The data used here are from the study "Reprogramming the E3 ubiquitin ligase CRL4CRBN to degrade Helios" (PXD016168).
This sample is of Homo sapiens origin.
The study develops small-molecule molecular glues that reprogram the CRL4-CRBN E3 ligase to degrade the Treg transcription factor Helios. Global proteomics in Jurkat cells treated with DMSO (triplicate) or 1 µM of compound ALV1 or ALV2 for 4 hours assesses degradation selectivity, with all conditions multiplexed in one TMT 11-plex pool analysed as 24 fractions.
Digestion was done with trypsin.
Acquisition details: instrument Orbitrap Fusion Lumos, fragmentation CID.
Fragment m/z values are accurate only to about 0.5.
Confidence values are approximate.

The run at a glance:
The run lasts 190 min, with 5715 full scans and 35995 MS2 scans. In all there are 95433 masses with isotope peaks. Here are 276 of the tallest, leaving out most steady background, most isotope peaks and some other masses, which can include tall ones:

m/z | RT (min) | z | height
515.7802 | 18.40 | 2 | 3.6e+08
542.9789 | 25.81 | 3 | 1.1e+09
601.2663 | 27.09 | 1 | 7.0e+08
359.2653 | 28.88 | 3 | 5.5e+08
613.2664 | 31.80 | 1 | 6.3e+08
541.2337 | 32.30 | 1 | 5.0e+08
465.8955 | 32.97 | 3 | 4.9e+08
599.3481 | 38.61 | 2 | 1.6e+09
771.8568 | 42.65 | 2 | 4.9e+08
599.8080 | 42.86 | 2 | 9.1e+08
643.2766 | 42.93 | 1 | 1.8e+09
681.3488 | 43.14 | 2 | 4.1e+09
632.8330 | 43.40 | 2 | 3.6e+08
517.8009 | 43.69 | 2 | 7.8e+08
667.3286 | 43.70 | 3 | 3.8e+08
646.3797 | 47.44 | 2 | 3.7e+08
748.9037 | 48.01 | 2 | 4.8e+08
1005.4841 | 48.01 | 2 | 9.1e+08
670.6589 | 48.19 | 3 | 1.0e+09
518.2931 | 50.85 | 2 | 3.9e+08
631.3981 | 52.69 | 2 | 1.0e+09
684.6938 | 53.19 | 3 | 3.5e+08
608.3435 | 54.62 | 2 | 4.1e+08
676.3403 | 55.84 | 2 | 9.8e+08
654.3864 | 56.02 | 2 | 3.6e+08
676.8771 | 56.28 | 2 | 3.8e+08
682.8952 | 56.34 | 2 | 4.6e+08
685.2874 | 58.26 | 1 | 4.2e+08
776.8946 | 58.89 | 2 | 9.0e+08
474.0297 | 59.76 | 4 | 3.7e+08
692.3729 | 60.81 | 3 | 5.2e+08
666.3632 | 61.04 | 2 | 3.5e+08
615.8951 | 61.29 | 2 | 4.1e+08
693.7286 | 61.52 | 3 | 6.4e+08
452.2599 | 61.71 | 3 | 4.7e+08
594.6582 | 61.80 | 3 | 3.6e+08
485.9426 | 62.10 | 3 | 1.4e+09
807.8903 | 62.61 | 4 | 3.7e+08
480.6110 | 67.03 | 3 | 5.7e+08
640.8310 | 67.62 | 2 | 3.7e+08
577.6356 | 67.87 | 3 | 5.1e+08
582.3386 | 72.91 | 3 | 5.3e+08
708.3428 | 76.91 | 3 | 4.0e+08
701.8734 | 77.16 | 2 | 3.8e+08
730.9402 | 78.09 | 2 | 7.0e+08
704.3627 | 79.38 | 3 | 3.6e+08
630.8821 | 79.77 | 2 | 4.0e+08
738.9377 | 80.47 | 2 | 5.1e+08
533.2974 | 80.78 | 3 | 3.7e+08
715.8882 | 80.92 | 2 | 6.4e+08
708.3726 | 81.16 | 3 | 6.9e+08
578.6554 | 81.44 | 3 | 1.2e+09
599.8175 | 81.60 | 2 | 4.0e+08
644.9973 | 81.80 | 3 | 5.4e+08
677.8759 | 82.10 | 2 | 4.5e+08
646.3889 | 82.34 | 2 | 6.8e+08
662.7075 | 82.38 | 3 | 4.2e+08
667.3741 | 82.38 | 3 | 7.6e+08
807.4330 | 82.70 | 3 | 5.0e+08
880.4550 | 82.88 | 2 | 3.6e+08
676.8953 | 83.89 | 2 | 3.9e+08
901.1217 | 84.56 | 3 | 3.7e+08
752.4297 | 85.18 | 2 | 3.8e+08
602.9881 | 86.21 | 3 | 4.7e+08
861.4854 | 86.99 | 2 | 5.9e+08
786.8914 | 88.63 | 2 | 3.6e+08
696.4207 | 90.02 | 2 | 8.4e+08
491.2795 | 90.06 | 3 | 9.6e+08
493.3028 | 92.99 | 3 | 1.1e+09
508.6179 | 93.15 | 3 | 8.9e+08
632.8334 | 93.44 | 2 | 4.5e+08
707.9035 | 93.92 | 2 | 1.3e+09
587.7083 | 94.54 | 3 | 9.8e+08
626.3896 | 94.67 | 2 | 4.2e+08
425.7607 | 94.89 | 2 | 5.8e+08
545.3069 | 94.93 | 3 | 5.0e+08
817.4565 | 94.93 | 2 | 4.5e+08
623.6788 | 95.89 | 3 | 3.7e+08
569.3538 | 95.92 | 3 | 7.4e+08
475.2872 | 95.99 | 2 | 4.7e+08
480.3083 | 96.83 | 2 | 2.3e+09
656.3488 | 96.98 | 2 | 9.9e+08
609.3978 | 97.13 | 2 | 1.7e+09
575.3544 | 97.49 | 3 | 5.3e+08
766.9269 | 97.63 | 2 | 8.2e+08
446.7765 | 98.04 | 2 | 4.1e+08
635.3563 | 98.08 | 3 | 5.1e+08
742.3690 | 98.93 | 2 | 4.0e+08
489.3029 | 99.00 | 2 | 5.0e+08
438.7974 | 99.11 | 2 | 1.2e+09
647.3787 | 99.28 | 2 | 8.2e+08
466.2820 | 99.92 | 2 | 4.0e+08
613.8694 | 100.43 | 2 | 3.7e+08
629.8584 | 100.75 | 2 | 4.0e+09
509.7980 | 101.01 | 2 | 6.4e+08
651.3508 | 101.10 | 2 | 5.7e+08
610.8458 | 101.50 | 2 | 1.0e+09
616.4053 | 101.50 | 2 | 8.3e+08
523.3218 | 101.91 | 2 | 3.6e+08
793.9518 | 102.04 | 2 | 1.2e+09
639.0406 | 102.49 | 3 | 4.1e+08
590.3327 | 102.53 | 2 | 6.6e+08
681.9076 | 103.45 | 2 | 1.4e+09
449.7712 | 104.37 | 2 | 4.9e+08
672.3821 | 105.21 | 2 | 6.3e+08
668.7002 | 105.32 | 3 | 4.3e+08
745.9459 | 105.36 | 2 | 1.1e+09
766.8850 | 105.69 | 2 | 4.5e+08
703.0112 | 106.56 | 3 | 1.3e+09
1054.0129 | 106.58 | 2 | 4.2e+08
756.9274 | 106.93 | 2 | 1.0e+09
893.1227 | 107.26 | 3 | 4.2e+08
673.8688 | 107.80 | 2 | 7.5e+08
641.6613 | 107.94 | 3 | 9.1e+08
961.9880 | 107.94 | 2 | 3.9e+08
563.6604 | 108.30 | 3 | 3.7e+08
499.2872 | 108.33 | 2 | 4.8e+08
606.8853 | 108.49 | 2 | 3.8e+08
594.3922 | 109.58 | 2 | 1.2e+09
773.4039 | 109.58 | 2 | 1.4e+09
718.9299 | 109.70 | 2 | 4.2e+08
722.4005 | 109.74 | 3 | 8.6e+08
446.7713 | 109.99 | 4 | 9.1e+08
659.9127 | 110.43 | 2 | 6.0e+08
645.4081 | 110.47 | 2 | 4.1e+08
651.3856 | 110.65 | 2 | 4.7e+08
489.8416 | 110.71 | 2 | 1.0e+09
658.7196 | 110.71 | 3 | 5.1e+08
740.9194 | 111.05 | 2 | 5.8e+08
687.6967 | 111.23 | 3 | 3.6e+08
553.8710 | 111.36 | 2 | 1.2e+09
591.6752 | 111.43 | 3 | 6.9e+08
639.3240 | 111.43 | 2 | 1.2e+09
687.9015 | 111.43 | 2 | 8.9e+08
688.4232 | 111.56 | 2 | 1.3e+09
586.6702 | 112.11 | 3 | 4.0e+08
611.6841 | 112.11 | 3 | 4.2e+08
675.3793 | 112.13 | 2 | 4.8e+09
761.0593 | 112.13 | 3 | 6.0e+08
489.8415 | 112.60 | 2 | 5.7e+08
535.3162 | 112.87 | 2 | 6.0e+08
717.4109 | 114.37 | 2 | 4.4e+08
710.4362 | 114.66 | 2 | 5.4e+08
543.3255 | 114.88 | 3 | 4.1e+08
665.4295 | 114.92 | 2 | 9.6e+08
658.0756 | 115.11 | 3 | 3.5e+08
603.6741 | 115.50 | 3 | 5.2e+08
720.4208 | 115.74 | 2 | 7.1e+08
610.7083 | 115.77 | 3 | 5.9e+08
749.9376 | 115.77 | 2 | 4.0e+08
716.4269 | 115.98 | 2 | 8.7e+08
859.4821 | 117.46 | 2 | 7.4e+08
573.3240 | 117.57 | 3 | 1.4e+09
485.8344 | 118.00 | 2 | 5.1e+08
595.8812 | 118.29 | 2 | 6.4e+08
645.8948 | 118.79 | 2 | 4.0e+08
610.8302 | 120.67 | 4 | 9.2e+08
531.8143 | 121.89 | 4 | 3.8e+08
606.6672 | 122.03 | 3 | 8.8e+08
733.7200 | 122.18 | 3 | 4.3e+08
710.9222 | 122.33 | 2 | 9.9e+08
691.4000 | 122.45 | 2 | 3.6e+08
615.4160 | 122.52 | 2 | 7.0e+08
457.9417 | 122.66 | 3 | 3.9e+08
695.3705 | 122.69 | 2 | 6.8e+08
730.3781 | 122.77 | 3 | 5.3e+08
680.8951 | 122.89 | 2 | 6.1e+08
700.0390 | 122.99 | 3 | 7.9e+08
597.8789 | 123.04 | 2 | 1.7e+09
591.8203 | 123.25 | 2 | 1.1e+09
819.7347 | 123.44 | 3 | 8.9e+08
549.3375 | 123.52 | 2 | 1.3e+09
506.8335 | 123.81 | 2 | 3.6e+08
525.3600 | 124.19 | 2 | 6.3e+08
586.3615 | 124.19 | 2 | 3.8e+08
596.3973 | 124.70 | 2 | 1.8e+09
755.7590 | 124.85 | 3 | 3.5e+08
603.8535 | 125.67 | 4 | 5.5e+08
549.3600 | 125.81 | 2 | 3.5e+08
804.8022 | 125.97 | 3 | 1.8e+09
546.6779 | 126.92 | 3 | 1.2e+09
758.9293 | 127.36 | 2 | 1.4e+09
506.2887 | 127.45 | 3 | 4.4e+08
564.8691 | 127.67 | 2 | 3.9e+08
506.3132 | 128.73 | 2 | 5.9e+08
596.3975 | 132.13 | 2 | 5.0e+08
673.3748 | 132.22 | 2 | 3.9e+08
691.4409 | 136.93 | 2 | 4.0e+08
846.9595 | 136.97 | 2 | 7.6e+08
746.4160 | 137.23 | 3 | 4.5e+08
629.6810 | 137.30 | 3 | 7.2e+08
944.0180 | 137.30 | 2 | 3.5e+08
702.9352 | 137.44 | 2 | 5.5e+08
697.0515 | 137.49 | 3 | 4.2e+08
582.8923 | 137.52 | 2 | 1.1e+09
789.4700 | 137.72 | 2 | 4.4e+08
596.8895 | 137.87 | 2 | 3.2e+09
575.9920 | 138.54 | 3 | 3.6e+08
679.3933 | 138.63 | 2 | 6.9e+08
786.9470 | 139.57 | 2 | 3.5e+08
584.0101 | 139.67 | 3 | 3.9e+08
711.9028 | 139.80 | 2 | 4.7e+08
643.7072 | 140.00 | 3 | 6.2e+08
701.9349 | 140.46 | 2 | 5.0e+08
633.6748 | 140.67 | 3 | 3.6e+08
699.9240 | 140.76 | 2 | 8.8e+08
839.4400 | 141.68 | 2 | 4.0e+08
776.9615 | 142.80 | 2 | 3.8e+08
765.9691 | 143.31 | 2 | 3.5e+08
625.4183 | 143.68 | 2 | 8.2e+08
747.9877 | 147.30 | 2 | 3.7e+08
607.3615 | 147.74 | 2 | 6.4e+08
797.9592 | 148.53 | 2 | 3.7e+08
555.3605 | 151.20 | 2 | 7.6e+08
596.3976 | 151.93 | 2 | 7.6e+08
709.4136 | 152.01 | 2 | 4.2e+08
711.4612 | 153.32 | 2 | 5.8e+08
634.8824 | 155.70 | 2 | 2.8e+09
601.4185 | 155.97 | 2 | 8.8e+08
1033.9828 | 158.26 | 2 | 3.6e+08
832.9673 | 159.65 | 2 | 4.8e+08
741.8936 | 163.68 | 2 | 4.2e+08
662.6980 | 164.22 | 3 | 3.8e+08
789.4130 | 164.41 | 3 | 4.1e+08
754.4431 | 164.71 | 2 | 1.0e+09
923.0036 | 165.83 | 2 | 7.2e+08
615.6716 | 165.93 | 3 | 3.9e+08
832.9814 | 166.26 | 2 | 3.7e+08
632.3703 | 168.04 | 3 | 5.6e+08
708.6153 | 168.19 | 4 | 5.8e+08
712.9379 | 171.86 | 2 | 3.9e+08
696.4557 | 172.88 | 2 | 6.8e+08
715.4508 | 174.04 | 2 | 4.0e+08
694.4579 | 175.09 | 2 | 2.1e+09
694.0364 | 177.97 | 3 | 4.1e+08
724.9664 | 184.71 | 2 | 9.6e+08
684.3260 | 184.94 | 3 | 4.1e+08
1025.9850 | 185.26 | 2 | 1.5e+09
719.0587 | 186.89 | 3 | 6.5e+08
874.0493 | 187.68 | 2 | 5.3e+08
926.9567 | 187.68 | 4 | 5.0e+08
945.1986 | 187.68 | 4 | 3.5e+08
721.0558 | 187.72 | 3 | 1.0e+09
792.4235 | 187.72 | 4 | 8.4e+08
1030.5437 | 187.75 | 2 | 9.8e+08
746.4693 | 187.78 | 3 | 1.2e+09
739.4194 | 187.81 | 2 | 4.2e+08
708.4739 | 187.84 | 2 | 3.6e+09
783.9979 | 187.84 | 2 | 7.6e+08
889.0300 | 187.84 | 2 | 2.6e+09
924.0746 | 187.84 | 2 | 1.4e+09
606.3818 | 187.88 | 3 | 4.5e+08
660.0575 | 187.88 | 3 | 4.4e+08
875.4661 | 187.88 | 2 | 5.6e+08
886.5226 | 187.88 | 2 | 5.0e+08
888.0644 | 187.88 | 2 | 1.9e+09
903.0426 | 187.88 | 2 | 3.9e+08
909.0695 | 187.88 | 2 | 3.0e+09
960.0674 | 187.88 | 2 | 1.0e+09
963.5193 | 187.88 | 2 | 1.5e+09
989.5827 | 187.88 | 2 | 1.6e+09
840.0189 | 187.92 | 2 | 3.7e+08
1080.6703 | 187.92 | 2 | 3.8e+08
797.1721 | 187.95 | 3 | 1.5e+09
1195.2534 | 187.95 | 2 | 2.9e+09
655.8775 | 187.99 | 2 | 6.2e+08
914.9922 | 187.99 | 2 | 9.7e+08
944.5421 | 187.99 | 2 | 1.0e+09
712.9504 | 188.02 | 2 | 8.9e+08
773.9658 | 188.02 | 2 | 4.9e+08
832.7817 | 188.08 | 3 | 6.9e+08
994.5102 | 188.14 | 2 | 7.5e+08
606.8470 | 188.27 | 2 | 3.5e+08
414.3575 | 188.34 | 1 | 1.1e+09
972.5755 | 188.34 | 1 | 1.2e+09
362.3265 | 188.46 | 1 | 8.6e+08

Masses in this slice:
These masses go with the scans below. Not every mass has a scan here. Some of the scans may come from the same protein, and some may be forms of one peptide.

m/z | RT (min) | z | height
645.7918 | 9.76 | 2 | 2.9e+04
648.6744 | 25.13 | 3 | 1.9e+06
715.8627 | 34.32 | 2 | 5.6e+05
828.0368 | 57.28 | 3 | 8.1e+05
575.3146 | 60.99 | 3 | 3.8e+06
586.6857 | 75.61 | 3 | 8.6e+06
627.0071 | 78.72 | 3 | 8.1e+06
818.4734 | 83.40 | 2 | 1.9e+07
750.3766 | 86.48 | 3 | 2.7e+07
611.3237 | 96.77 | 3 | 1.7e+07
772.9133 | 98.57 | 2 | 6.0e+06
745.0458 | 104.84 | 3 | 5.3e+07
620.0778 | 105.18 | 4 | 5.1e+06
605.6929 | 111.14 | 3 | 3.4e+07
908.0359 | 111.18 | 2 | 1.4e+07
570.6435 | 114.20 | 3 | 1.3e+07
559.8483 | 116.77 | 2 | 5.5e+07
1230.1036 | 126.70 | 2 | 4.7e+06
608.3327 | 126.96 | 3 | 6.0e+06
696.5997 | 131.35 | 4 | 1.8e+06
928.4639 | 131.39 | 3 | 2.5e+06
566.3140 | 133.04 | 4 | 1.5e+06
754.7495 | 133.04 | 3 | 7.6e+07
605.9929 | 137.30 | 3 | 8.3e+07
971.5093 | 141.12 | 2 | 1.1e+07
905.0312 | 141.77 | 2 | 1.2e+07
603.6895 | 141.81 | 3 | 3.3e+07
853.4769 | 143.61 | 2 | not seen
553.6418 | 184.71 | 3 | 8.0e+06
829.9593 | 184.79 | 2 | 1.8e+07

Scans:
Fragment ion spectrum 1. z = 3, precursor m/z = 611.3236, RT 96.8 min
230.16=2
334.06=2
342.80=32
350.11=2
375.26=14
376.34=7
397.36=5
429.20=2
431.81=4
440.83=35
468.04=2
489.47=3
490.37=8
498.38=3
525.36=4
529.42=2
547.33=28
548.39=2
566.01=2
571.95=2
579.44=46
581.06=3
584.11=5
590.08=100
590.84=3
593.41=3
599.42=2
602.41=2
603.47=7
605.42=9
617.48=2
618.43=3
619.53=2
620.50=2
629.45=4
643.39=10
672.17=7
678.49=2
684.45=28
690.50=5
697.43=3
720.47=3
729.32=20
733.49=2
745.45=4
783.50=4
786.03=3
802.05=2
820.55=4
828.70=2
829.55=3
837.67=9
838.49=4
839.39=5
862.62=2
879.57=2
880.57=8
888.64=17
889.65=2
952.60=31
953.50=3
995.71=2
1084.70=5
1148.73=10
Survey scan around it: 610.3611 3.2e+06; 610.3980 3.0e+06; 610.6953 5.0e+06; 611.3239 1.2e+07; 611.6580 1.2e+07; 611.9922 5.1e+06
Annotation: y3 +ISR (375.26); y5 +GD (547.33); y6 +H (684.45); y6^2 (342.80); y7 +V (783.50); y8 +P (880.57); y8^2 (440.83); y9^2 +D (498.38); y10^2 +M[+15.9949] (571.95); y13^2 +FLS (745.45); b3 +[+229.1629]-LFL (603.47); b4 +S (690.50); b5 +M[+15.9949] (837.67); b6 +D (952.60); b7^2 +P (525.36); b8 +V (1148.73); b9^2 +H (643.39); b11^2 +GD (729.32); b12^2 +I (786.03); b13^2 +S (829.55); y5-18 (529.42); y8-18^2 (431.81); b11-18^2 (720.47); y4 or b2 (490.37); precursor-18^3 (605.42); y5 iso1 (548.39); b5 iso1 (838.49); b6 iso1 (953.50)
Sequence: [+229.1629]-LFLSM[+15.9949]DPVHGDISR, high, 99%
Protein: Midasin (MDN1, Q9NU22)

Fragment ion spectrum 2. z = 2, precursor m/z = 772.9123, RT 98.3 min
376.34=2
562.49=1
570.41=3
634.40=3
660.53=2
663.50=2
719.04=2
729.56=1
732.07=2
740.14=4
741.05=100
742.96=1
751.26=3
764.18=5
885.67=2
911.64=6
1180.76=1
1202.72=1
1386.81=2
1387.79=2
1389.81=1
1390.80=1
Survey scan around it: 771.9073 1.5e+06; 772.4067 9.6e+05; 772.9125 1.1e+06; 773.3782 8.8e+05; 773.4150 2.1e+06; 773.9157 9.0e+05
Annotation: y1 +K[+229.1629] (376.34); y2 +W (562.49); y3 +T (663.50); y5 +FT (911.64); b4 (634.40); precursor-18^2 (764.18)
Sequence: [+229.1629]-AM[+15.9949]ADFTTWK[+229.1629], fairly high, 90%
Protein: Midasin (MDN1, Q9NU22)

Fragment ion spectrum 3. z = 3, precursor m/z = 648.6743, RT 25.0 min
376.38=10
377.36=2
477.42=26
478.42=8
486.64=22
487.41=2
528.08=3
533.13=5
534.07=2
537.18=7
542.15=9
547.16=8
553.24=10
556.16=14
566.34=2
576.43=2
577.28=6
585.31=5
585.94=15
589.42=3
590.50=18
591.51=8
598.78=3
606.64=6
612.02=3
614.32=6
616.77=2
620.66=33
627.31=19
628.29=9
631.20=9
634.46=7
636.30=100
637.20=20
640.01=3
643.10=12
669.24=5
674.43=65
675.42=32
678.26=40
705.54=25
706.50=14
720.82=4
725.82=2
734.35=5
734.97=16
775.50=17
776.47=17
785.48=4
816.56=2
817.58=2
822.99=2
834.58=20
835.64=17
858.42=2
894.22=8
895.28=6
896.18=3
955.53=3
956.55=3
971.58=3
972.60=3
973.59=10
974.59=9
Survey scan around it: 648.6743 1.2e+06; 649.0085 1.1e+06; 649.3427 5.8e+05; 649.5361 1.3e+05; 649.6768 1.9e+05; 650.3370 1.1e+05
Annotation: y1 +K[+229.1629] (376.38); y2 +T (477.42); y3 +L (590.50); y4 +D (705.54); y5 +E (834.58); y6 +H (971.58); y9^2 +TPT (636.30); b5 (674.43); b6 +T (775.50); b8 +PT (973.59); b9^2 +H (556.16); b10^2 +E (620.66); b11^2 +D (678.26); y5-18 (816.56); b8-18 (955.53); precursor-18^3 (643.10); y1 iso1 (377.36); y3 iso1 (591.51); b5 iso1 (675.42); y4 iso1 (706.50)
Sequence: [+229.1629]-ASNGDTPTHEDLTK[+229.1629], high, 99%
Protein: Protein 4.1 (EPB41, P11171)

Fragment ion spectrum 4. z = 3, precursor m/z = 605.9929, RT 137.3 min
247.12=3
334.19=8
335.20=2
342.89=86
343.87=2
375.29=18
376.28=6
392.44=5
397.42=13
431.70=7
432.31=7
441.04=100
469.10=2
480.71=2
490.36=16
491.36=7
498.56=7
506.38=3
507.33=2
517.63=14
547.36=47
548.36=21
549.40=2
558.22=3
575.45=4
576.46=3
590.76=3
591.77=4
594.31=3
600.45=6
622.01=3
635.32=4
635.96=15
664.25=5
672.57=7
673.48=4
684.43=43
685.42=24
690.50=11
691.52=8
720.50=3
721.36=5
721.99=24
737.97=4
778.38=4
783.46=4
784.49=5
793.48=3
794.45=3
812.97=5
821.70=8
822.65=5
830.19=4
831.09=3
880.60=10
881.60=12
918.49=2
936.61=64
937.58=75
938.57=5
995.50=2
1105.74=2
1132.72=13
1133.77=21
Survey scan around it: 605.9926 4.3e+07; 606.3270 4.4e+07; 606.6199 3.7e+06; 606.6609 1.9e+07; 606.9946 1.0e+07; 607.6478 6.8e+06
Relative to scan 1, this peptide measures about 15.99 Da lighter. Shared peaks include that scan's y3, y5, y6, y6^2, y7, y8, y8^2 and y9^2. Shifted by that mass, divided by the ion's charge: scan 1's b6 to 936.61, b7^2 to 517.63, b8 to 1132.72, b11^2 to 721.36.
Annotation: y3 +ISR (375.29); y5 +GD (547.36); y6 +H (684.43); y6^2 (342.89); y7 +V (783.46); y7^2 (392.44); y8 +P (880.60); y8^2 (441.04); y9 +D (995.50); y9^2 (498.56); b4 (690.50); b6 +MD (936.61); b7^2 +P (517.63); b8 +V (1132.72); b11^2 +HGD (721.36); b4-18 (672.57); b6-18 (918.49); a3 (575.45); y4 or b2 (490.36); b13^2 or b5 (821.70); y3 iso1 (376.28); y5 iso1 (548.36); b4-18 iso1 (673.48); y6 iso1 (685.42)
Sequence: [+229.1629]-LFLSMDPVHGDISR, high, 99%
Protein: Midasin (MDN1, Q9NU22)

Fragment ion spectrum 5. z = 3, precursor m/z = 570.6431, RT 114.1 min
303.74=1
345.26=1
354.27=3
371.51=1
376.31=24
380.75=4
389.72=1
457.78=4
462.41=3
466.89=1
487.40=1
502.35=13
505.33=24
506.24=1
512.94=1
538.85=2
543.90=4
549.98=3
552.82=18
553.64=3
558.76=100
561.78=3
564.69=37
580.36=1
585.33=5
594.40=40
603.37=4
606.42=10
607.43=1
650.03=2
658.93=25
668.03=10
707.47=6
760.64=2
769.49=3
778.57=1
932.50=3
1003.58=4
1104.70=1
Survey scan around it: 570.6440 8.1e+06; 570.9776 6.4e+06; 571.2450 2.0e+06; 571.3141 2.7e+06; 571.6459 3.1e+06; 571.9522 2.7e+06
Annotation: y1 +K[+229.1629] (376.31); y2 +E (505.33); y3 +T (606.42); y4 +T (707.47); y4^2 (354.27); y5 +A (778.57); b5 (769.49); b6 +Y (932.50); b7 +A (1003.58); b7^2 (502.35); b8^2 +T (552.82); b9^2 +T (603.37); b10^2 +E (668.03); y5-18^2 (380.75); y6-18^2 (462.41); b6-18^2 (457.78); b8-18^2 (543.90); b9-18^2 (594.40); b10-18^2 or y10-17^2 (658.93); precursor-18^3 (564.69); y2 iso1 (506.24); y3 iso1 (607.43)
Sequence: [+229.1629]-FGSFTYATTEK[+229.1629], high, 99%
Protein: Anaphase-promoting complex subunit 4 (ANAPC4, Q9UJX5)

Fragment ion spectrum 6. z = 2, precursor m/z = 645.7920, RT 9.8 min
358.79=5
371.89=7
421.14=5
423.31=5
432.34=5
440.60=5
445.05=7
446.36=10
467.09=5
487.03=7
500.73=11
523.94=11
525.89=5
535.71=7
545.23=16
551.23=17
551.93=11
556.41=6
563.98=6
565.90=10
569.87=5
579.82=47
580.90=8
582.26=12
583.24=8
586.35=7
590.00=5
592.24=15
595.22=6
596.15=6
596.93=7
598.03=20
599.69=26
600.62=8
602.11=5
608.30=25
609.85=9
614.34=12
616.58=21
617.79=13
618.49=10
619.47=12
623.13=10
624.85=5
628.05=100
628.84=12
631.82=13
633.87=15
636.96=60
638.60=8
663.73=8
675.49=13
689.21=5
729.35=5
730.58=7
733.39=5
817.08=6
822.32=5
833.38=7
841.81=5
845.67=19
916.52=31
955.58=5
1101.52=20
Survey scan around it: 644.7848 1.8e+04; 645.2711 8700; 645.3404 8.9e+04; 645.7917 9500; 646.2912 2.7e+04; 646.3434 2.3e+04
Annotation: y6 (446.36); y8 +GD (618.49); y9 +G (675.49); b3 +[+229.1629]-EGE (545.23); b4 +A (616.58); b6 +GG (730.58); b8 +DA (916.52); b10 +GQ (1101.52); y10-17 (729.35); b9-18 (955.58); precursor-18^2 (636.96)
Sequence: [+229.1629]-EGEAGGDAGQGGG, high, 99%
Protein: Kelch repeat and BTB domain-containing protein 11 (KBTBD11, O94819)

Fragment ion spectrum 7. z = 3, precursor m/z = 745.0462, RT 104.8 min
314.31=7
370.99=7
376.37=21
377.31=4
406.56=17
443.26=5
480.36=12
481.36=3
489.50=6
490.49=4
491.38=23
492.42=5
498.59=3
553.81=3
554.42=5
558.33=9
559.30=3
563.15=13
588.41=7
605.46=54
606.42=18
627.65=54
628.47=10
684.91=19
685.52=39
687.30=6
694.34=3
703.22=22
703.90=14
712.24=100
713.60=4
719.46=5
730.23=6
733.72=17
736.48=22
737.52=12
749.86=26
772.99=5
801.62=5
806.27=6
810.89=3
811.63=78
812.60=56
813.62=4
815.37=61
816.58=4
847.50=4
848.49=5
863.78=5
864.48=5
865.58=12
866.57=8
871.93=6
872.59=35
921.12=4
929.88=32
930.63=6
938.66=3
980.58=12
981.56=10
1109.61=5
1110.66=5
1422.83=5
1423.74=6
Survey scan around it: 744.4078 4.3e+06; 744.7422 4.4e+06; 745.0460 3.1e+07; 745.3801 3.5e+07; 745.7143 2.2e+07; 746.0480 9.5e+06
Annotation: y1 +K[+229.1629] (376.37); y2 +D (491.38); y3 +N (605.46); y4 +M (736.48); y5 +E (865.58); y6 +D (980.58); y7 +E (1109.61); y10 +PSE (1422.83); y10^2 (712.24); b2 +[+229.1629]-LH (480.36); b3^2 +F (314.31); b4^2 +L (370.99); b5 +A (811.63); b5^2 (406.56); b7^2 +PS (498.59); b8^2 +E (563.15); b9^2 +E (627.65); b10^2 +D (684.91); b11^2 +E (749.86); b12^2 +M (815.37); b13^2 +N (871.93); b14^2 +D (929.88); y3-17 (588.41); y4-17 (719.46); y5-18 (847.50); y5-17 (848.49); b7-18^2 (489.50); y1 iso1 (377.31); b2 iso1 (481.36); y2 iso1 (492.42); y3 iso1 (606.42); y4 iso1 (737.52); y5 iso1 (866.57)
Sequence: [+229.1629]-LHFLAPSEEDEMNDK[+229.1629], high, 99%
Protein: Prolyl 3-hydroxylase OGFOD1 (OGFOD1, Q8N543)

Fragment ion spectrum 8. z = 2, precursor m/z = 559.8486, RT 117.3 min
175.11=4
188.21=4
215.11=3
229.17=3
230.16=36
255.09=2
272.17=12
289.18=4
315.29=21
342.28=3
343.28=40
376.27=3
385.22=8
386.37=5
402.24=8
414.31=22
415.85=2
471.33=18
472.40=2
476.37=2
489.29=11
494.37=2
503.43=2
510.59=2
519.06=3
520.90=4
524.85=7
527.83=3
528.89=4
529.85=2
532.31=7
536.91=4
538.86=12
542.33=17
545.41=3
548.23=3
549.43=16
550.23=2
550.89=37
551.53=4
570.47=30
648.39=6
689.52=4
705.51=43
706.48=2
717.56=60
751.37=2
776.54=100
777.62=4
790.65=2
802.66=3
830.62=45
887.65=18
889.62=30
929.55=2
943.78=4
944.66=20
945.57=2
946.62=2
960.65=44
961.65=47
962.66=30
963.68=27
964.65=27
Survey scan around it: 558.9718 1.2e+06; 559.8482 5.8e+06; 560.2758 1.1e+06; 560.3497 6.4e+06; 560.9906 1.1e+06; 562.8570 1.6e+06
Annotation: y1 +R (175.11); y3 +GG (289.18); y4 +L (402.24); y5 +F (549.43); y6 +V (648.39); y7 +G (705.51); y8 +A (776.54); b1 +[+229.1629]-L (343.28); b2 +A (414.31); b3 +G (471.33); b4 +V (570.47); b5 +F (717.56); b6 +L (830.62); b7 +G (887.65); b8 +G (944.66); y2-17 (215.11); y3-17 (272.17); y4-17 (385.22); y5-17 (532.31); a1 (315.29); a5 (689.52); a6 (802.66); precursor-18^2 (550.89); b3 iso1 (472.40); y5 iso1 (550.23); y7 iso1 (706.48); y8 iso1 (777.62); b8 iso1 (945.57)
Sequence: [+229.1629]-LAGVFLGGR, high, 99%
Protein: Testis-expressed protein 30 (TEX30, Q5JUR7)

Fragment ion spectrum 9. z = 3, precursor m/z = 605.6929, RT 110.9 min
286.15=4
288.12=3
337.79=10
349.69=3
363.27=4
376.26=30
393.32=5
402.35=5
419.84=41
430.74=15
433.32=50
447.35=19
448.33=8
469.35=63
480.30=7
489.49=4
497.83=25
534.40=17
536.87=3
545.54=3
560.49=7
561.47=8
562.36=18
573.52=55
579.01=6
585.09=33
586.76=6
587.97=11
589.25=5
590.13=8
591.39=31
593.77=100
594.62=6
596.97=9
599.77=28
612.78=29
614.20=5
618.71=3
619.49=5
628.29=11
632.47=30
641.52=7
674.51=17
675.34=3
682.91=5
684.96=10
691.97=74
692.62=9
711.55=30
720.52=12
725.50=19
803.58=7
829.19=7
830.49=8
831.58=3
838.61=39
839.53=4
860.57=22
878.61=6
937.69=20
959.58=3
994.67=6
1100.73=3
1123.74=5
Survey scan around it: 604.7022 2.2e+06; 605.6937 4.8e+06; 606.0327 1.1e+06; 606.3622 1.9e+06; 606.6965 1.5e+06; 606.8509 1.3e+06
Annotation: y1 +K[+229.1629] (376.26); y2 +G (433.32); y3 +T (534.40); y4 +G (591.39); y7 +GET (878.61); b5 (725.50); b6 +L (838.61); b6^2 (419.84); b7 +V (937.69); b7^2 (469.35); b8 +G (994.67); b8^2 (497.83); b9 +E (1123.74); b9^2 (562.36); b10^2 +T (612.78); b11^2 +G (641.52); b12^2 +T (691.97); b13^2 +G (720.52); y5-18 (674.51); y6-18 (803.58); y8-18 (959.58); y9-18^2 (536.87); b11-18^2 (632.47); b12-18^2 (682.91); b13-18^2 (711.55); precursor-18^3 (599.77); y5-18 iso1 (675.34); b6 iso1 (839.53)
Sequence: [+229.1629]-GEPVLLVGETGTGK[+229.1629], high, 99%
Protein: Midasin (MDN1, Q9NU22)

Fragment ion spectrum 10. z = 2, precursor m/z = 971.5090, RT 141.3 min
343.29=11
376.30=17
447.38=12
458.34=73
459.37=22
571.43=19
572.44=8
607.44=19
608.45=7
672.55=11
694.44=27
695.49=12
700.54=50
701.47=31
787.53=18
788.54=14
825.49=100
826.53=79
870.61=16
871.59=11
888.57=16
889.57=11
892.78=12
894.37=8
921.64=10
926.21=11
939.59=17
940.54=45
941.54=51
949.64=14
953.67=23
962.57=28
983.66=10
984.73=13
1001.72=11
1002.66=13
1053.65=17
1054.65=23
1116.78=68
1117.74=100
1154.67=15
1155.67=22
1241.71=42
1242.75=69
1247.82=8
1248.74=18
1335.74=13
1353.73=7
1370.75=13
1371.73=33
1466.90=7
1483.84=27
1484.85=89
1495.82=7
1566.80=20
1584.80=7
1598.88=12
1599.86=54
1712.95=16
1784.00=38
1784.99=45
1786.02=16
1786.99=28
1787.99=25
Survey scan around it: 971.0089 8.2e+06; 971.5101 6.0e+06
Annotation: y1 +K[+229.1629] (376.30); y2 +A (447.38); y3 +C[+57.0215] (607.44); y4 +S (694.44); y5 +M (825.49); y6 +D (940.54); y7 +I (1053.65); y8 +T (1154.67); y9 +S (1241.71); y10 +E (1370.75); y11 +L (1483.84); y12 +D (1598.88); b1 +[+229.1629]-I (343.29); b2 +D (458.34); b3 +L (571.43); b4 +E (700.54); b5 +S (787.53); b6 +T (888.57); b7 +I (1001.72); b8 +D (1116.78); b9 +M (1247.82); y10-17 (1353.73); b6-18 (870.61); b7-18 (983.66); a4 (672.55); b2 iso1 (459.37); b3 iso1 (572.44); y3 iso1 (608.45); y4 iso1 (695.49); b6-18 iso1 (871.59); b6 iso1 (889.57)
Sequence: [+229.1629]-IDLESTIDMSC[+57.0215]AK[+229.1629] as its M+1 isotope, high, 99%
Protein: Prolyl 3-hydroxylase OGFOD1 (OGFOD1, Q8N543)

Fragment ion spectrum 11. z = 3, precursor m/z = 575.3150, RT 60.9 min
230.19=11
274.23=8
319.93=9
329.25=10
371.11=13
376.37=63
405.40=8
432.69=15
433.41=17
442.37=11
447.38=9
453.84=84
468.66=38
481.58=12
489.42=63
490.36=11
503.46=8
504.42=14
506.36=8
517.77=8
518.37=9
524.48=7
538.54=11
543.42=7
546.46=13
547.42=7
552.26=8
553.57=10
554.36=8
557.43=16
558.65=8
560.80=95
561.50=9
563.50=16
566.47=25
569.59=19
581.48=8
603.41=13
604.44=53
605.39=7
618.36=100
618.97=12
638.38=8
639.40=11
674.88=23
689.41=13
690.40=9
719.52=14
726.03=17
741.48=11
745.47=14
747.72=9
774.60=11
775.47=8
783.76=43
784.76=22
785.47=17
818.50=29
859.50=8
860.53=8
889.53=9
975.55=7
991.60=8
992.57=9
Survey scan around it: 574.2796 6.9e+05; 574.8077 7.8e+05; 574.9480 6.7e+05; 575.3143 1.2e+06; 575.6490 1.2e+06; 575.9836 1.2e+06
Annotation: y1 +K[+229.1629] (376.37); y2 +I (489.42); y3 +D (604.44); y4 +D (719.52); y5 +V (818.50); b2 +[+229.1629]-FE (506.36); b5^2 +RED (453.84); b6^2 +V (503.46); b7^2 +D (560.80); b8^2 +D (618.36); precursor-18^3 (569.59); y2 iso1 (490.36); y3 iso1 (605.39)
Sequence: [+229.1629]-FEREDVDDIK[+229.1629], high, 99%
Protein: Synaptosomal-associated protein 47 (SNAP47, Q5SQN1)

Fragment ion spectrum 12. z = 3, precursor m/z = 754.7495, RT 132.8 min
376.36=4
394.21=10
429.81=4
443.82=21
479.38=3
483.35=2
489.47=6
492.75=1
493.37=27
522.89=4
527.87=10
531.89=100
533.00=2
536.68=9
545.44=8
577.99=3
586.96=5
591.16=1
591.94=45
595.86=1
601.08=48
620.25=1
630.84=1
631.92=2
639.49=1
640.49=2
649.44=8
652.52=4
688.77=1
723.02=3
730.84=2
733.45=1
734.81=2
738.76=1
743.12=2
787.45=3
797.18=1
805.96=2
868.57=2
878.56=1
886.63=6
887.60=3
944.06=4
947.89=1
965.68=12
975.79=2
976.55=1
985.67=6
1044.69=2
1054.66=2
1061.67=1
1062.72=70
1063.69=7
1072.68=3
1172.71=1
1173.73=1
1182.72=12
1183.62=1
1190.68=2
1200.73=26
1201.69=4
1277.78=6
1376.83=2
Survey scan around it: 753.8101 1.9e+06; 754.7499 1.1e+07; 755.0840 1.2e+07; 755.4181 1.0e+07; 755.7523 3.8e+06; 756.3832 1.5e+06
Annotation: y1 +K[+229.1629] (376.36); y2 +L (489.47); y3 +Y (652.52); y6 +PDT (965.68); y7 +P (1062.72); y7^2 (531.89); y9 +SQ (1277.78); b4 (787.45); b4^2 (394.21); b5 +V (886.63); b5^2 (443.82); b6 +V (985.67); b6^2 (493.37); b7 +S (1072.68); b7^2 (536.68); b8 +Q (1200.73); b8^2 (601.08); b9^2 +P (649.44); b12^2 +PDT (805.96); b14^2 +YL (944.06); y7-18^2 (522.89); y8-18^2 (586.96); b7-18^2 (527.87); b8-18 (1182.72); b8-18^2 (591.94); y7 iso1 (1063.69); b8-18 iso1 (1183.62); b8 iso1 (1201.69)
Sequence: [+229.1629]-YAHWVVSQPPDTYLK[+229.1629], high, 99%
Protein: Transportin-1 (TNPO1, Q92973)

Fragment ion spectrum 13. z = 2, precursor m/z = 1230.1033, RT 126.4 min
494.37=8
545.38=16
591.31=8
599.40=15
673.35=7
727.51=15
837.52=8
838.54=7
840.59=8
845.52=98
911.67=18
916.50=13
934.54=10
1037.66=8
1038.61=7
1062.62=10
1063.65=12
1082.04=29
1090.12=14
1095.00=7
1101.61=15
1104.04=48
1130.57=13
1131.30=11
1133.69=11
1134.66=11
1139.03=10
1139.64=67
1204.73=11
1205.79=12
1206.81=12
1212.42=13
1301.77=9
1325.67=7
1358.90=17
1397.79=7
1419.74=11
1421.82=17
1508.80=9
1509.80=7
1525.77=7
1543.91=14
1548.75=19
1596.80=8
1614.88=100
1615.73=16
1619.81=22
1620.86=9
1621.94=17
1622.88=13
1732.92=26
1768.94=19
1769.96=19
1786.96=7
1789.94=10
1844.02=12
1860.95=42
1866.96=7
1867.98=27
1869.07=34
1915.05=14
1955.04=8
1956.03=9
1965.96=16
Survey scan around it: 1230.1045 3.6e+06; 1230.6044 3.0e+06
Relative to scan 6, the neutral mass is about 1168.62 Da heavier. Shared peaks include scan 6's b3, b8 and b10. Shifted by that mass: that scan's y6 to 1614.88 (y17 here), y8 to 1786.96 (y19 here), y9 to 1844.02 (y20 here).
Annotation: y5 (599.40); y7 +GA (727.51); y8 +L (840.59); y9 +A (911.67); y13 (1301.77); y14 +G (1358.90); y16 +GQ (1543.91); y17 +A (1614.88); y19 +GD (1786.96); y20 +G (1844.02); y21 +A (1915.05); b3 +[+229.1629]-EGE (545.38); b5 +AG (673.35); b7 +GD (845.52); b8 +A (916.50); b10 +GQ (1101.61); b14 (1419.74); b15 +E (1548.75); b16 +A (1619.81); b17 +L (1732.92); b18 +G (1789.94); b19 +A (1860.95); y16-18 (1525.77); y17-18 (1596.80); y19-18 (1768.94); a11 (1130.57); y17 iso1 (1615.73); b16 iso1 (1620.86)
Sequence: [+229.1629]-EGEAGGDAGQGGGFEALGAPLDVR, high, 99%
Protein: Kelch repeat and BTB domain-containing protein 11 (KBTBD11, O94819)

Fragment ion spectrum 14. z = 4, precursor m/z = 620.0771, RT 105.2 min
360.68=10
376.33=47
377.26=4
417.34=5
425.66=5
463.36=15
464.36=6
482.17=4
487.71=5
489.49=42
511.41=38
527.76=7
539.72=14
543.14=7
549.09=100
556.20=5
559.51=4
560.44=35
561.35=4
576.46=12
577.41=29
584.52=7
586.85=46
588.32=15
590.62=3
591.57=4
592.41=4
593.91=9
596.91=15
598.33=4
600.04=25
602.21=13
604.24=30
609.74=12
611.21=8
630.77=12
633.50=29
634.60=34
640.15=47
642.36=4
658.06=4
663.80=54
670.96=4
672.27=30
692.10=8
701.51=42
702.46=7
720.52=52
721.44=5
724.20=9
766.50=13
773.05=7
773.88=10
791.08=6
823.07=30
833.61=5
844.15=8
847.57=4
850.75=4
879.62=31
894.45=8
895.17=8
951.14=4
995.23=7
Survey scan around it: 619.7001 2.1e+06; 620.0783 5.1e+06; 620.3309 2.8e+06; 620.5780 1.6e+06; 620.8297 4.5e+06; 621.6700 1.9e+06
Annotation: y1 +K[+229.1629] (376.33); y2 +L (489.49); y3 +A (560.44); y4 +C[+57.0215] (720.52); y5 +I (833.61); y5^2 (417.34); y17^3 (672.27); b3 +[+229.1629]-M[+15.9949]SI (577.41); b13^2 (766.50); b13^3 (511.41); b14^2 +L (823.07); b14^3 (549.09); b15^2 +I (879.62); b15^3 (586.85); b16^3 +C[+57.0215] (640.15); b17^2 +A (995.23); y11^2 or b17^3 (663.80); b18^3 or y18^3 (701.51); y3 iso1 (561.35); y4 iso1 (721.44)
Sequence: [+229.1629]-M[+15.9949]SIFGHSM[+15.9949]GGHGALIC[+57.0215]ALK[+229.1629], high, 99%
Protein: S-formylglutathione hydrolase (ESD, P10768)

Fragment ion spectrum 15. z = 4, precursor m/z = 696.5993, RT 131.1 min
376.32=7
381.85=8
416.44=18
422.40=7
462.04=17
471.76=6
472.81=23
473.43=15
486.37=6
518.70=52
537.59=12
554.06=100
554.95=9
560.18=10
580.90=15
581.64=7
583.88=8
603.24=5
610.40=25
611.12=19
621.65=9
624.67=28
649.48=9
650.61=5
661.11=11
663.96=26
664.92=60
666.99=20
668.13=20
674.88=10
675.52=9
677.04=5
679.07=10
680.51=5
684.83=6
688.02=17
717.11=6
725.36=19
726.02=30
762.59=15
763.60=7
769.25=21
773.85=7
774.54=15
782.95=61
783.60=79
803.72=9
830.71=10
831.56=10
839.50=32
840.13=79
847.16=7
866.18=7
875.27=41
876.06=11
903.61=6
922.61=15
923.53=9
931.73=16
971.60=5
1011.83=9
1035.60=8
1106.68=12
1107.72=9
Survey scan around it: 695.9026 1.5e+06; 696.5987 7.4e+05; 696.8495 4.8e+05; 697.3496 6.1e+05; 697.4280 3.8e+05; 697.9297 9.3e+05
Annotation: y1 +K[+229.1629] (376.32); y5^2 (422.40); y6^2 +V (471.76); y8^2 +SM (580.90); y12^2 (782.95); y13^2 +I (839.50); y13^3 (560.18); y14^2 +A (875.27); y14^3 (583.88); y15^2 +L (931.73); y16^2 +C[+57.0215] (1011.83); y16^3 (674.88); b3 +[+229.1629]-QYQ (649.48); b4 +I (762.59); b6 +C[+57.0215]L (1035.60); b7 +A (1106.68); b11^2 (769.25); y12-18^2 (773.85); b7^2 or y13-18^3 (554.06); y11^2 or b10^2 (725.36); b5 or y15-18^2 (922.61); b4 iso1 (763.60); b7 iso1 (1107.72)
Sequence: [+229.1629]-QYQIC[+57.0215]LAIDDSSSMVDNHTK[+229.1629], high, 99%
Protein: Midasin (MDN1, Q9NU22)

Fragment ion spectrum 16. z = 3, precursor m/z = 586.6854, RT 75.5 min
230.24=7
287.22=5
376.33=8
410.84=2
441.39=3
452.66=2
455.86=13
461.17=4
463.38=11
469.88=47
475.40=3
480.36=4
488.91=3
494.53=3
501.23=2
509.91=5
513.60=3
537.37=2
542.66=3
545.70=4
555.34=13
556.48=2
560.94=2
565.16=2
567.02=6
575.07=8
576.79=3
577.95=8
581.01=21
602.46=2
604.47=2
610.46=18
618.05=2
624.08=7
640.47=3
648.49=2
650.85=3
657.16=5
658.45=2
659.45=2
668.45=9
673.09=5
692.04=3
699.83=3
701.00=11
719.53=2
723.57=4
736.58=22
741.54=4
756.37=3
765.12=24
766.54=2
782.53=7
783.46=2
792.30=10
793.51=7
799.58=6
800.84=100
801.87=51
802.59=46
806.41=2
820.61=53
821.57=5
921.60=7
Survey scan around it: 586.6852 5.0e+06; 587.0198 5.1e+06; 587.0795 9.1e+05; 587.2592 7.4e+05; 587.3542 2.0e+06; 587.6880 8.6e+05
Annotation: y1 +K[+229.1629] (376.33); y2 +S (463.38); y3 +F (610.46); y4 +I (723.57); y5 +P (820.61); y6^2 +R (488.91); y9^2 +NLN (659.45); y11^2 +PG (736.58); b1 +[+229.1629]-G (287.22); b3 +PG (441.39); b4 +N (555.34); b5 +L (668.45); b6 +N (782.53); b7^2 +R (469.88); b9^2 +PI (575.07); b10^2 +F (648.49); b11^2 +S (692.04); y5-18 (802.59); b7-17 (921.60); precursor-18^3 (581.01); b4 iso1 (556.48); b6 iso1 (783.46); y5 iso1 (821.57)
Sequence: [+229.1629]-GPGNLNRPIFSK[+229.1629], high, 99%
Protein: Midasin (MDN1, Q9NU22)

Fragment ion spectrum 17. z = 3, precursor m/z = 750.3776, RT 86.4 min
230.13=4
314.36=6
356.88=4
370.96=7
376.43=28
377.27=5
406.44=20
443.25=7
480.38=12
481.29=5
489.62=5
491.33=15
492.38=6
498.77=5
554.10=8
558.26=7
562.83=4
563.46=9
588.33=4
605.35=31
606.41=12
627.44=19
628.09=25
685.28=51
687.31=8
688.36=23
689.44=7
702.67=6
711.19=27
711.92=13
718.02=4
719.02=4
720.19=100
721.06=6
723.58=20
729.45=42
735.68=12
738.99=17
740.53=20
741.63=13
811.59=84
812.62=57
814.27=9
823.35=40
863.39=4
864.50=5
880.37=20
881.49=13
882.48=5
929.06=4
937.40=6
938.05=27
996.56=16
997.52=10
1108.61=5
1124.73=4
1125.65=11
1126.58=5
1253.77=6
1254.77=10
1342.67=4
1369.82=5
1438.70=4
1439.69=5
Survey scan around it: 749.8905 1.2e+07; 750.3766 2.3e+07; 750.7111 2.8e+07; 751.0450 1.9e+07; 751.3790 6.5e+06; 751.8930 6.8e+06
Compared with scan 7, the neutral mass is about 15.99 Da heavier. Recurring here: scan 7's b4^2, b5, b5^2, b8^2, b10^2, y1, y2 and y3. Moved by the same mass, divided by the ion's charge: scan 7's b12^2 to 823.35, b13^2 to 880.37, b14^2 to 937.40, y5 to 881.49, y6 to 996.56.
Annotation: y1 +K[+229.1629] (376.43); y2 +D (491.33); y3 +N (605.35); y5 +EM[+15.9949] (881.49); y6 +D (996.56); y7 +E (1125.65); y7^2 (563.46); y8^2 +E (628.09); y10 +PS (1438.70); y10^2 (720.19); b2 +[+229.1629]-LH (480.38); b3^2 +F (314.36); b4 +L (740.53); b4^2 (370.96); b5 +A (811.59); b5^2 (406.44); b8 +PSE (1124.73); b8^2 (562.83); b9 +E (1253.77); b10^2 +D (685.28); b12^2 +EM[+15.9949] (823.35); b13^2 +N (880.37); b14^2 +D (937.40); y3-17 (588.33); y5-18 (863.39); y5-17 (864.50); y7-17 (1108.61); b8-18^2 (554.10); b3 or b9^2 (627.44); y1 iso1 (377.27); b2 iso1 (481.29); y2 iso1 (492.38); y3 iso1 (606.41); y5 iso1 (882.48); y6 iso1 (997.52); y7 iso1 (1126.58); y10 iso1 (1439.69)
Sequence: [+229.1629]-LHFLAPSEEDEM[+15.9949]NDK[+229.1629], high, 99%
Protein: Prolyl 3-hydroxylase OGFOD1 (OGFOD1, Q8N543)

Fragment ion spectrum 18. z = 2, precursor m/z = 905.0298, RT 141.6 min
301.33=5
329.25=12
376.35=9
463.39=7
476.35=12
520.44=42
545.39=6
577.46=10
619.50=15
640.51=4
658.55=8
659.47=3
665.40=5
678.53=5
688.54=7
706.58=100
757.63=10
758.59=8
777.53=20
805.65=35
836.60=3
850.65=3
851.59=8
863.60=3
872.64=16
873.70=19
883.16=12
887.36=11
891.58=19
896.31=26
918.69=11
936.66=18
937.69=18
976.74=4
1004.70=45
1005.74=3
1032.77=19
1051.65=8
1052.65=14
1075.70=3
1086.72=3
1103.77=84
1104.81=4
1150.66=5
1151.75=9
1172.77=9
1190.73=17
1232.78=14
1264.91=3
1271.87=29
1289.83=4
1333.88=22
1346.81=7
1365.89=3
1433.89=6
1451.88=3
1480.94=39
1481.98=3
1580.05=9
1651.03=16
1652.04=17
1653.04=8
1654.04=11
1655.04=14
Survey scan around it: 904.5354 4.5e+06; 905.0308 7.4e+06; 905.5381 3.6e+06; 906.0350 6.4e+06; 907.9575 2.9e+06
Annotation: y1 +K[+229.1629] (376.35); y2 +S (463.39); y3 +G (520.44); y4 +V (619.50); y5 +S (706.58); y6 +V (805.65); y7 +L (918.69); y8 +N (1032.77); y9 +A (1103.77); y10 +E (1232.78); y11 +T (1333.88); y12 +F (1480.94); b1 +[+229.1629]-V (329.25); b2 +F (476.35); b3 +T (577.46); b5 +EA (777.53); b6 +N (891.58); b7 +L (1004.70); b9 +VS (1190.73); b10 +V (1289.83); b11 +G (1346.81); b12 +S (1433.89); y11-18^2 (658.55); b9-18 (1172.77); b10-18 (1271.87); a1 (301.33); a4 (678.53); a6 (863.60); a7 (976.74); a8 (1075.70); precursor-18^2 (896.31); b7 iso1 (1005.74); y9 iso1 (1104.81); y12 iso1 (1481.98)
Sequence: [+229.1629]-VFTEANLVSVGSK[+229.1629], high, 99%
Protein: Midasin (MDN1, Q9NU22)

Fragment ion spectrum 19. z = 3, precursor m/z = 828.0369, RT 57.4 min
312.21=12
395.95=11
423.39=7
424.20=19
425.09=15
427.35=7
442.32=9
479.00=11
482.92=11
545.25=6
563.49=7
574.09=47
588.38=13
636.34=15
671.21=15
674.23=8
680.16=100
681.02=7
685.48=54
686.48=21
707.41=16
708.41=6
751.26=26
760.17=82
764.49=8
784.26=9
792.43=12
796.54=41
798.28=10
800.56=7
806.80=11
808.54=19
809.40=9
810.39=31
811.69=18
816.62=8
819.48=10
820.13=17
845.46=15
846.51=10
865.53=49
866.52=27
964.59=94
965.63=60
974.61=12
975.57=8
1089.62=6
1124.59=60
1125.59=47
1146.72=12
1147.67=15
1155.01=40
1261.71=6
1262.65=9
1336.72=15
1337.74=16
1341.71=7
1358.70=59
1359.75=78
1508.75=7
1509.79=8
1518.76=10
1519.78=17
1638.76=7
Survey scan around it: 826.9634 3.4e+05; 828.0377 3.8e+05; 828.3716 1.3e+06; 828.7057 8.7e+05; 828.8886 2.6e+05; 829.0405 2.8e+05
Annotation: y2 +HR (312.21); y4 +YL (588.38); y5 +P (685.48); y6 +C[+57.0215] (845.46); y6^2 (423.39); y7 +E (974.61); y8 +D (1089.62); y8^2 (545.25); y9 +G (1146.72); y9^2 (574.09); y10 +D (1261.71); y11 +P (1358.70); y11^2 (680.16); y12 +C[+57.0215] (1518.76); y12^2 (760.17); b3 +[+229.1629]-YNE (636.34); b4 +A (707.41); b5 +T (808.54); b6 +G (865.53); b7 +V (964.59); b7^2 (482.92); b8 +C[+57.0215] (1124.59); b10 +PD (1336.72); b12 +GD (1508.75); b13^2 +E (819.48); y11-17 (1341.71); y13-18^2 (800.56); b13-18^2 (810.39); y5 iso1 (686.48); b4 iso1 (708.41); y6 iso1 (846.51); b6 iso1 (866.52); b7 iso1 (965.63); y7 iso1 (975.57); b8 iso1 (1125.59)
Sequence: [+229.1629]-YNEATGVC[+57.0215]PDGDEC[+57.0215]PYLHR, high, 99%
Protein: Putative E3 ubiquitin-protein ligase UNKL (UNKL, Q9H9P5)

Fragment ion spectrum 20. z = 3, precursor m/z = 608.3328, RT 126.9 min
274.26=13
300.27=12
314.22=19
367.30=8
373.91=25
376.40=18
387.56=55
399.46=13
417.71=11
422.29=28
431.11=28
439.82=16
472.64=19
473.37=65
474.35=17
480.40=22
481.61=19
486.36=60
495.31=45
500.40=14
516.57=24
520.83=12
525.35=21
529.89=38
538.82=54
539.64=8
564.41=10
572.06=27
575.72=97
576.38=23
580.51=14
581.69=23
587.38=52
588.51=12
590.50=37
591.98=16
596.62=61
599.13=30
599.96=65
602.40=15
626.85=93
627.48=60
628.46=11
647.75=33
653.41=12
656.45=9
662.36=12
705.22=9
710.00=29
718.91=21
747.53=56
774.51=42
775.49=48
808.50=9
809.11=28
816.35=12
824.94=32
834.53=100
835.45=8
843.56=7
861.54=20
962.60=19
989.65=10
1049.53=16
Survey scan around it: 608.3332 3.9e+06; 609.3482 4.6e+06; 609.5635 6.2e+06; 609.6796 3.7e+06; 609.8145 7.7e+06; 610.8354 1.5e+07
Annotation: y2 +VR (274.26); y4 +LL (500.40); y5 +S (587.38); y6 +C[+57.0215] (747.53); y7 +S (834.53); y7^2 (417.71); y8 +Q (962.60); y9 +S (1049.53); y9^2 (525.35); y10^2 +F (599.13); b1 +[+229.1629]-H (367.30); b2 +L (480.40); b3 +F (627.48); b3^2 (314.22); b4 +F (774.51); b5 +S (861.54); b6 +Q (989.65); b6^2 (495.31); b7^2 +S (538.82); b9^2 +C[+57.0215]S (662.36); b10^2 +L (718.91); b11^2 +L (775.49); b12^2 +V (824.94); b5-18 (843.56); b6-18^2 (486.36); b7-18^2 (529.89); b9-18^2 (653.41); b10-18^2 (710.00); precursor-18^3 (602.40); y5 iso1 (588.51); b3 iso1 (628.46); y7 iso1 (835.45)
Sequence: [+229.1629]-HLFFSQSC[+57.0215]SLLVR, high, 99%
Protein: Midasin (MDN1, Q9NU22)

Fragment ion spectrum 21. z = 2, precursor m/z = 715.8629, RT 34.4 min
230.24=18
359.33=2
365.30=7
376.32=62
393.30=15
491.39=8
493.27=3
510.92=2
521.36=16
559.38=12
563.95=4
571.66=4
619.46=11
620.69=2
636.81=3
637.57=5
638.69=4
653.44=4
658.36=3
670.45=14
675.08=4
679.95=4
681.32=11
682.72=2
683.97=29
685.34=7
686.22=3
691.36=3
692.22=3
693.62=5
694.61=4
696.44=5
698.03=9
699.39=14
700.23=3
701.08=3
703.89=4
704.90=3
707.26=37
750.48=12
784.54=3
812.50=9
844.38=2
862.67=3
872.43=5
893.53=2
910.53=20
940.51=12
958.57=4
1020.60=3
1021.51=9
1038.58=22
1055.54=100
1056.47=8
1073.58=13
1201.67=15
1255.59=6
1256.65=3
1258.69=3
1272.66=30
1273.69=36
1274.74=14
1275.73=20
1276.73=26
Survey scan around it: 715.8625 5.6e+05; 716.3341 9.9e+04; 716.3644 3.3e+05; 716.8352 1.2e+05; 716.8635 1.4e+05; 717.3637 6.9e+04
Annotation: y1 +K[+229.1629] (376.32); y2 +D (491.39); y3 +Q (619.46); y4 +M (750.48); y5 +C[+57.0215] (910.53); y6 +Q (1038.58); b1 +[+229.1629]-Y (393.30); b2 +Q (521.36); b3 +C[+57.0215] (681.32); b4 +M (812.50); b5 +Q (940.51); b6 +D (1055.54); y1-17 (359.33); y5-17 (893.53); y6-18 (1020.60); y6-17 (1021.51); a1 (365.30); a3 (653.44); a4 (784.54); precursor-18^2 (707.26); b6 iso1 (1056.47)
Sequence: [+229.1629]-YQC[+57.0215]MQDK[+229.1629], high, 99%
Protein: Transportin-1 (TNPO1, Q92973)

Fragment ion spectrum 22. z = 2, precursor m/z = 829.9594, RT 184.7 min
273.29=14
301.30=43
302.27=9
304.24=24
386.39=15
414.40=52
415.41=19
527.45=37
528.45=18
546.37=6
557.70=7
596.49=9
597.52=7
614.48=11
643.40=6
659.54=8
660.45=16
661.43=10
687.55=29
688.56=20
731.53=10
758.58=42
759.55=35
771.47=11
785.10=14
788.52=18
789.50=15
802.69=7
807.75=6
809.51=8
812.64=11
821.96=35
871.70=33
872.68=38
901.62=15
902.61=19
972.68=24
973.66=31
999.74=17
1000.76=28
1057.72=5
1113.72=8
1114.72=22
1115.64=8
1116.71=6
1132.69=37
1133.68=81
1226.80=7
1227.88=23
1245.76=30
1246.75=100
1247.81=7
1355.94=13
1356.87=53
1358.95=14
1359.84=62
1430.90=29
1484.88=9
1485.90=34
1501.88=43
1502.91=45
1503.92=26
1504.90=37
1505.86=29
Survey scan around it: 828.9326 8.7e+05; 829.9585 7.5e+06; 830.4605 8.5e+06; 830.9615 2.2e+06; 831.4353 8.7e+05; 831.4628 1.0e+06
Annotation: y2 +ER (304.24); y4 +LE (546.37); y5 +N (660.45); y6 +Q (788.52); y7 +I (901.62); y8 +A (972.68); y9 +C[+57.0215] (1132.69); y10 +L (1245.76); y11 +I (1358.95); b1 +[+229.1629]-A (301.30); b2 +I (414.40); b3 +L (527.45); b4 +C[+57.0215] (687.55); b5 +A (758.58); b6 +I (871.70); b7 +Q (999.74); b8 +N (1113.72); b9 +L (1226.80); b10 +E (1355.94); b11 +E (1484.88); y5-17 (643.40); y6-17 (771.47); y9-18 (1114.72); y10-18^2 (614.48); a1 (273.29); a2 (386.39); a4 (659.54); b2 iso1 (415.41)
Sequence: [+229.1629]-AILC[+57.0215]AIQNLEER, high, 99%
Protein: Midasin (MDN1, Q9NU22)

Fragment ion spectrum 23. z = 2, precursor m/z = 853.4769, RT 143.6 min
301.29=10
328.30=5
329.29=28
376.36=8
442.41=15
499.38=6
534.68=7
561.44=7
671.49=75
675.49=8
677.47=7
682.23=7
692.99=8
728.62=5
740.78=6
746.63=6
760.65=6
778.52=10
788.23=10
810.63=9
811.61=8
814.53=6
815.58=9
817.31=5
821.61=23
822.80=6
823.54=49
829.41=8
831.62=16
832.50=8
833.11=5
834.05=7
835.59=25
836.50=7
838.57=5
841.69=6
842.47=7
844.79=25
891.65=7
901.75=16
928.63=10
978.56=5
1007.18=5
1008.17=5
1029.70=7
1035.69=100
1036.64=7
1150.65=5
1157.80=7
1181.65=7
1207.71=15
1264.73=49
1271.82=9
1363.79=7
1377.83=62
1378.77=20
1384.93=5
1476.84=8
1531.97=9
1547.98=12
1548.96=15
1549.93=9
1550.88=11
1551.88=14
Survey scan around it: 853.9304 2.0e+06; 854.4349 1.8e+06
Annotation: y6 (677.47); y7 +T (778.52); y8 +L (891.65); y9 +S (978.56); y10 +G (1035.69); y11 +D (1150.65); y12 +G (1207.71); y13 +G (1264.73); y14 +I (1377.83); b1 +[+229.1629]-V (329.29); b2 +I (442.41); b3 +G (499.38); b5 +GD (671.49); b6 +G (728.62); b7 +S (815.58); b8 +L (928.63); b9 +T (1029.70); b11 +GA (1157.80); b12 +N (1271.82); b13 +L (1384.93); b14 +F (1531.97); y7-18 (760.65); a1 (301.29); precursor-18^2 (844.79); y10 iso1 (1036.64); y14 iso1 (1378.77)
Sequence: [+229.1629]-VIGGDGSLTGANLFR, low, 50% / [+229.1629]-VIGGDGSLTGANIFR, low, 50%
The I/L forms fit the peaks equally well.
Protein: ATP-dependent 6-phosphofructokinase, platelet type (PFKP, Q01813) (or a close relative)

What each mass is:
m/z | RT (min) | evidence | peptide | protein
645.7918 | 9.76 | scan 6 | [+229.1629]-EGEAGGDAGQGGG | KBTBD11
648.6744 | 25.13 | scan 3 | [+229.1629]-ASNGDTPTHEDLTK[+229.1629] | EPB41
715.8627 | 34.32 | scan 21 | [+229.1629]-YQC[+57.0215]MQDK[+229.1629] | TNPO1
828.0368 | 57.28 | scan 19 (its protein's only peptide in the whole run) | [+229.1629]-YNEATGVC[+57.0215]PDGDEC[+57.0215]PYLHR | UNKL (rests on one peptide)
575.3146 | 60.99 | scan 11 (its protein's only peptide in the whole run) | [+229.1629]-FEREDVDDIK[+229.1629] | SNAP47 (rests on one peptide)
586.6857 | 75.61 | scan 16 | [+229.1629]-GPGNLNRPIFSK[+229.1629] | MDN1
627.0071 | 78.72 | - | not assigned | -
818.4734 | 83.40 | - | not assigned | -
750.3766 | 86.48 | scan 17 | [+229.1629]-LHFLAPSEEDEM[+15.9949]NDK[+229.1629] | OGFOD1
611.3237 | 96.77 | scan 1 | [+229.1629]-LFLSM[+15.9949]DPVHGDISR | MDN1
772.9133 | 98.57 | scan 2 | [+229.1629]-AM[+15.9949]ADFTTWK[+229.1629] | MDN1
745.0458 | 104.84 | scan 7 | [+229.1629]-LHFLAPSEEDEMNDK[+229.1629] | OGFOD1
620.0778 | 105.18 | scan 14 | [+229.1629]-M[+15.9949]SIFGHSM[+15.9949]GGHGALIC[+57.0215]ALK[+229.1629] | ESD
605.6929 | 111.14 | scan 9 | [+229.1629]-GEPVLLVGETGTGK[+229.1629] | MDN1
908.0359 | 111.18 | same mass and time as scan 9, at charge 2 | [+229.1629]-GEPVLLVGETGTGK[+229.1629] | MDN1
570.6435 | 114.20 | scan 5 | [+229.1629]-FGSFTYATTEK[+229.1629] | ANAPC4
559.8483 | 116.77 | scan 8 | [+229.1629]-LAGVFLGGR | TEX30
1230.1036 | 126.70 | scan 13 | [+229.1629]-EGEAGGDAGQGGGFEALGAPLDVR | KBTBD11
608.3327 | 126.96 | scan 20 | [+229.1629]-HLFFSQSC[+57.0215]SLLVR | MDN1
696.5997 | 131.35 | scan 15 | [+229.1629]-QYQIC[+57.0215]LAIDDSSSMVDNHTK[+229.1629] | MDN1
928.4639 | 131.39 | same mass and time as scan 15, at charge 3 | [+229.1629]-QYQIC[+57.0215]LAIDDSSSMVDNHTK[+229.1629] | MDN1
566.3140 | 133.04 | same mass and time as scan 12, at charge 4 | [+229.1629]-YAHWVVSQPPDTYLK[+229.1629] | TNPO1
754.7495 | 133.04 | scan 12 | [+229.1629]-YAHWVVSQPPDTYLK[+229.1629] | TNPO1
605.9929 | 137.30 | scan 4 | [+229.1629]-LFLSMDPVHGDISR | MDN1
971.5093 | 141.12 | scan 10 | [+229.1629]-IDLESTIDMSC[+57.0215]AK[+229.1629] as its M+1 isotope | OGFOD1
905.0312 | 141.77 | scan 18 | [+229.1629]-VFTEANLVSVGSK[+229.1629] | MDN1
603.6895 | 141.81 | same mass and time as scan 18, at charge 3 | [+229.1629]-VFTEANLVSVGSK[+229.1629] | MDN1
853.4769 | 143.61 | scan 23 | [+229.1629]-VIGGDGSLTGANLFR (I or L uncertain) | PFKP (or a close relative)
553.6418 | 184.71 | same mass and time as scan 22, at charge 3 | [+229.1629]-AILC[+57.0215]AIQNLEER | MDN1
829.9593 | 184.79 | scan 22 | [+229.1629]-AILC[+57.0215]AIQNLEER | MDN1

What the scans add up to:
- Scans 1, 2, 4, 9, 15, 16, 18, 20 and 22: 8 peptides of Midasin (MDN1, Q9NU22). These scans cover residues 670-683, 2288-2301, 2644-2656, 3057-3068, 4473-4481, 4514-4525, 4597-4609 and 5382-5401 of its 5596 residues.
- Scans 6 and 13: 2 peptides of Kelch repeat and BTB domain-containing protein 11 (KBTBD11, O94819). These scans cover residues 578-601 of its 623 residues.
- Scans 7, 10 and 17: 2 peptides of Prolyl 3-hydroxylase OGFOD1 (OGFOD1, Q8N543). These scans cover residues 133-145 and 365-379 of its 542 residues.
- Scans 12 and 21: 2 peptides of Transportin-1 (TNPO1, Q92973). These scans cover residues 473-487 and 681-687 of its 898 residues.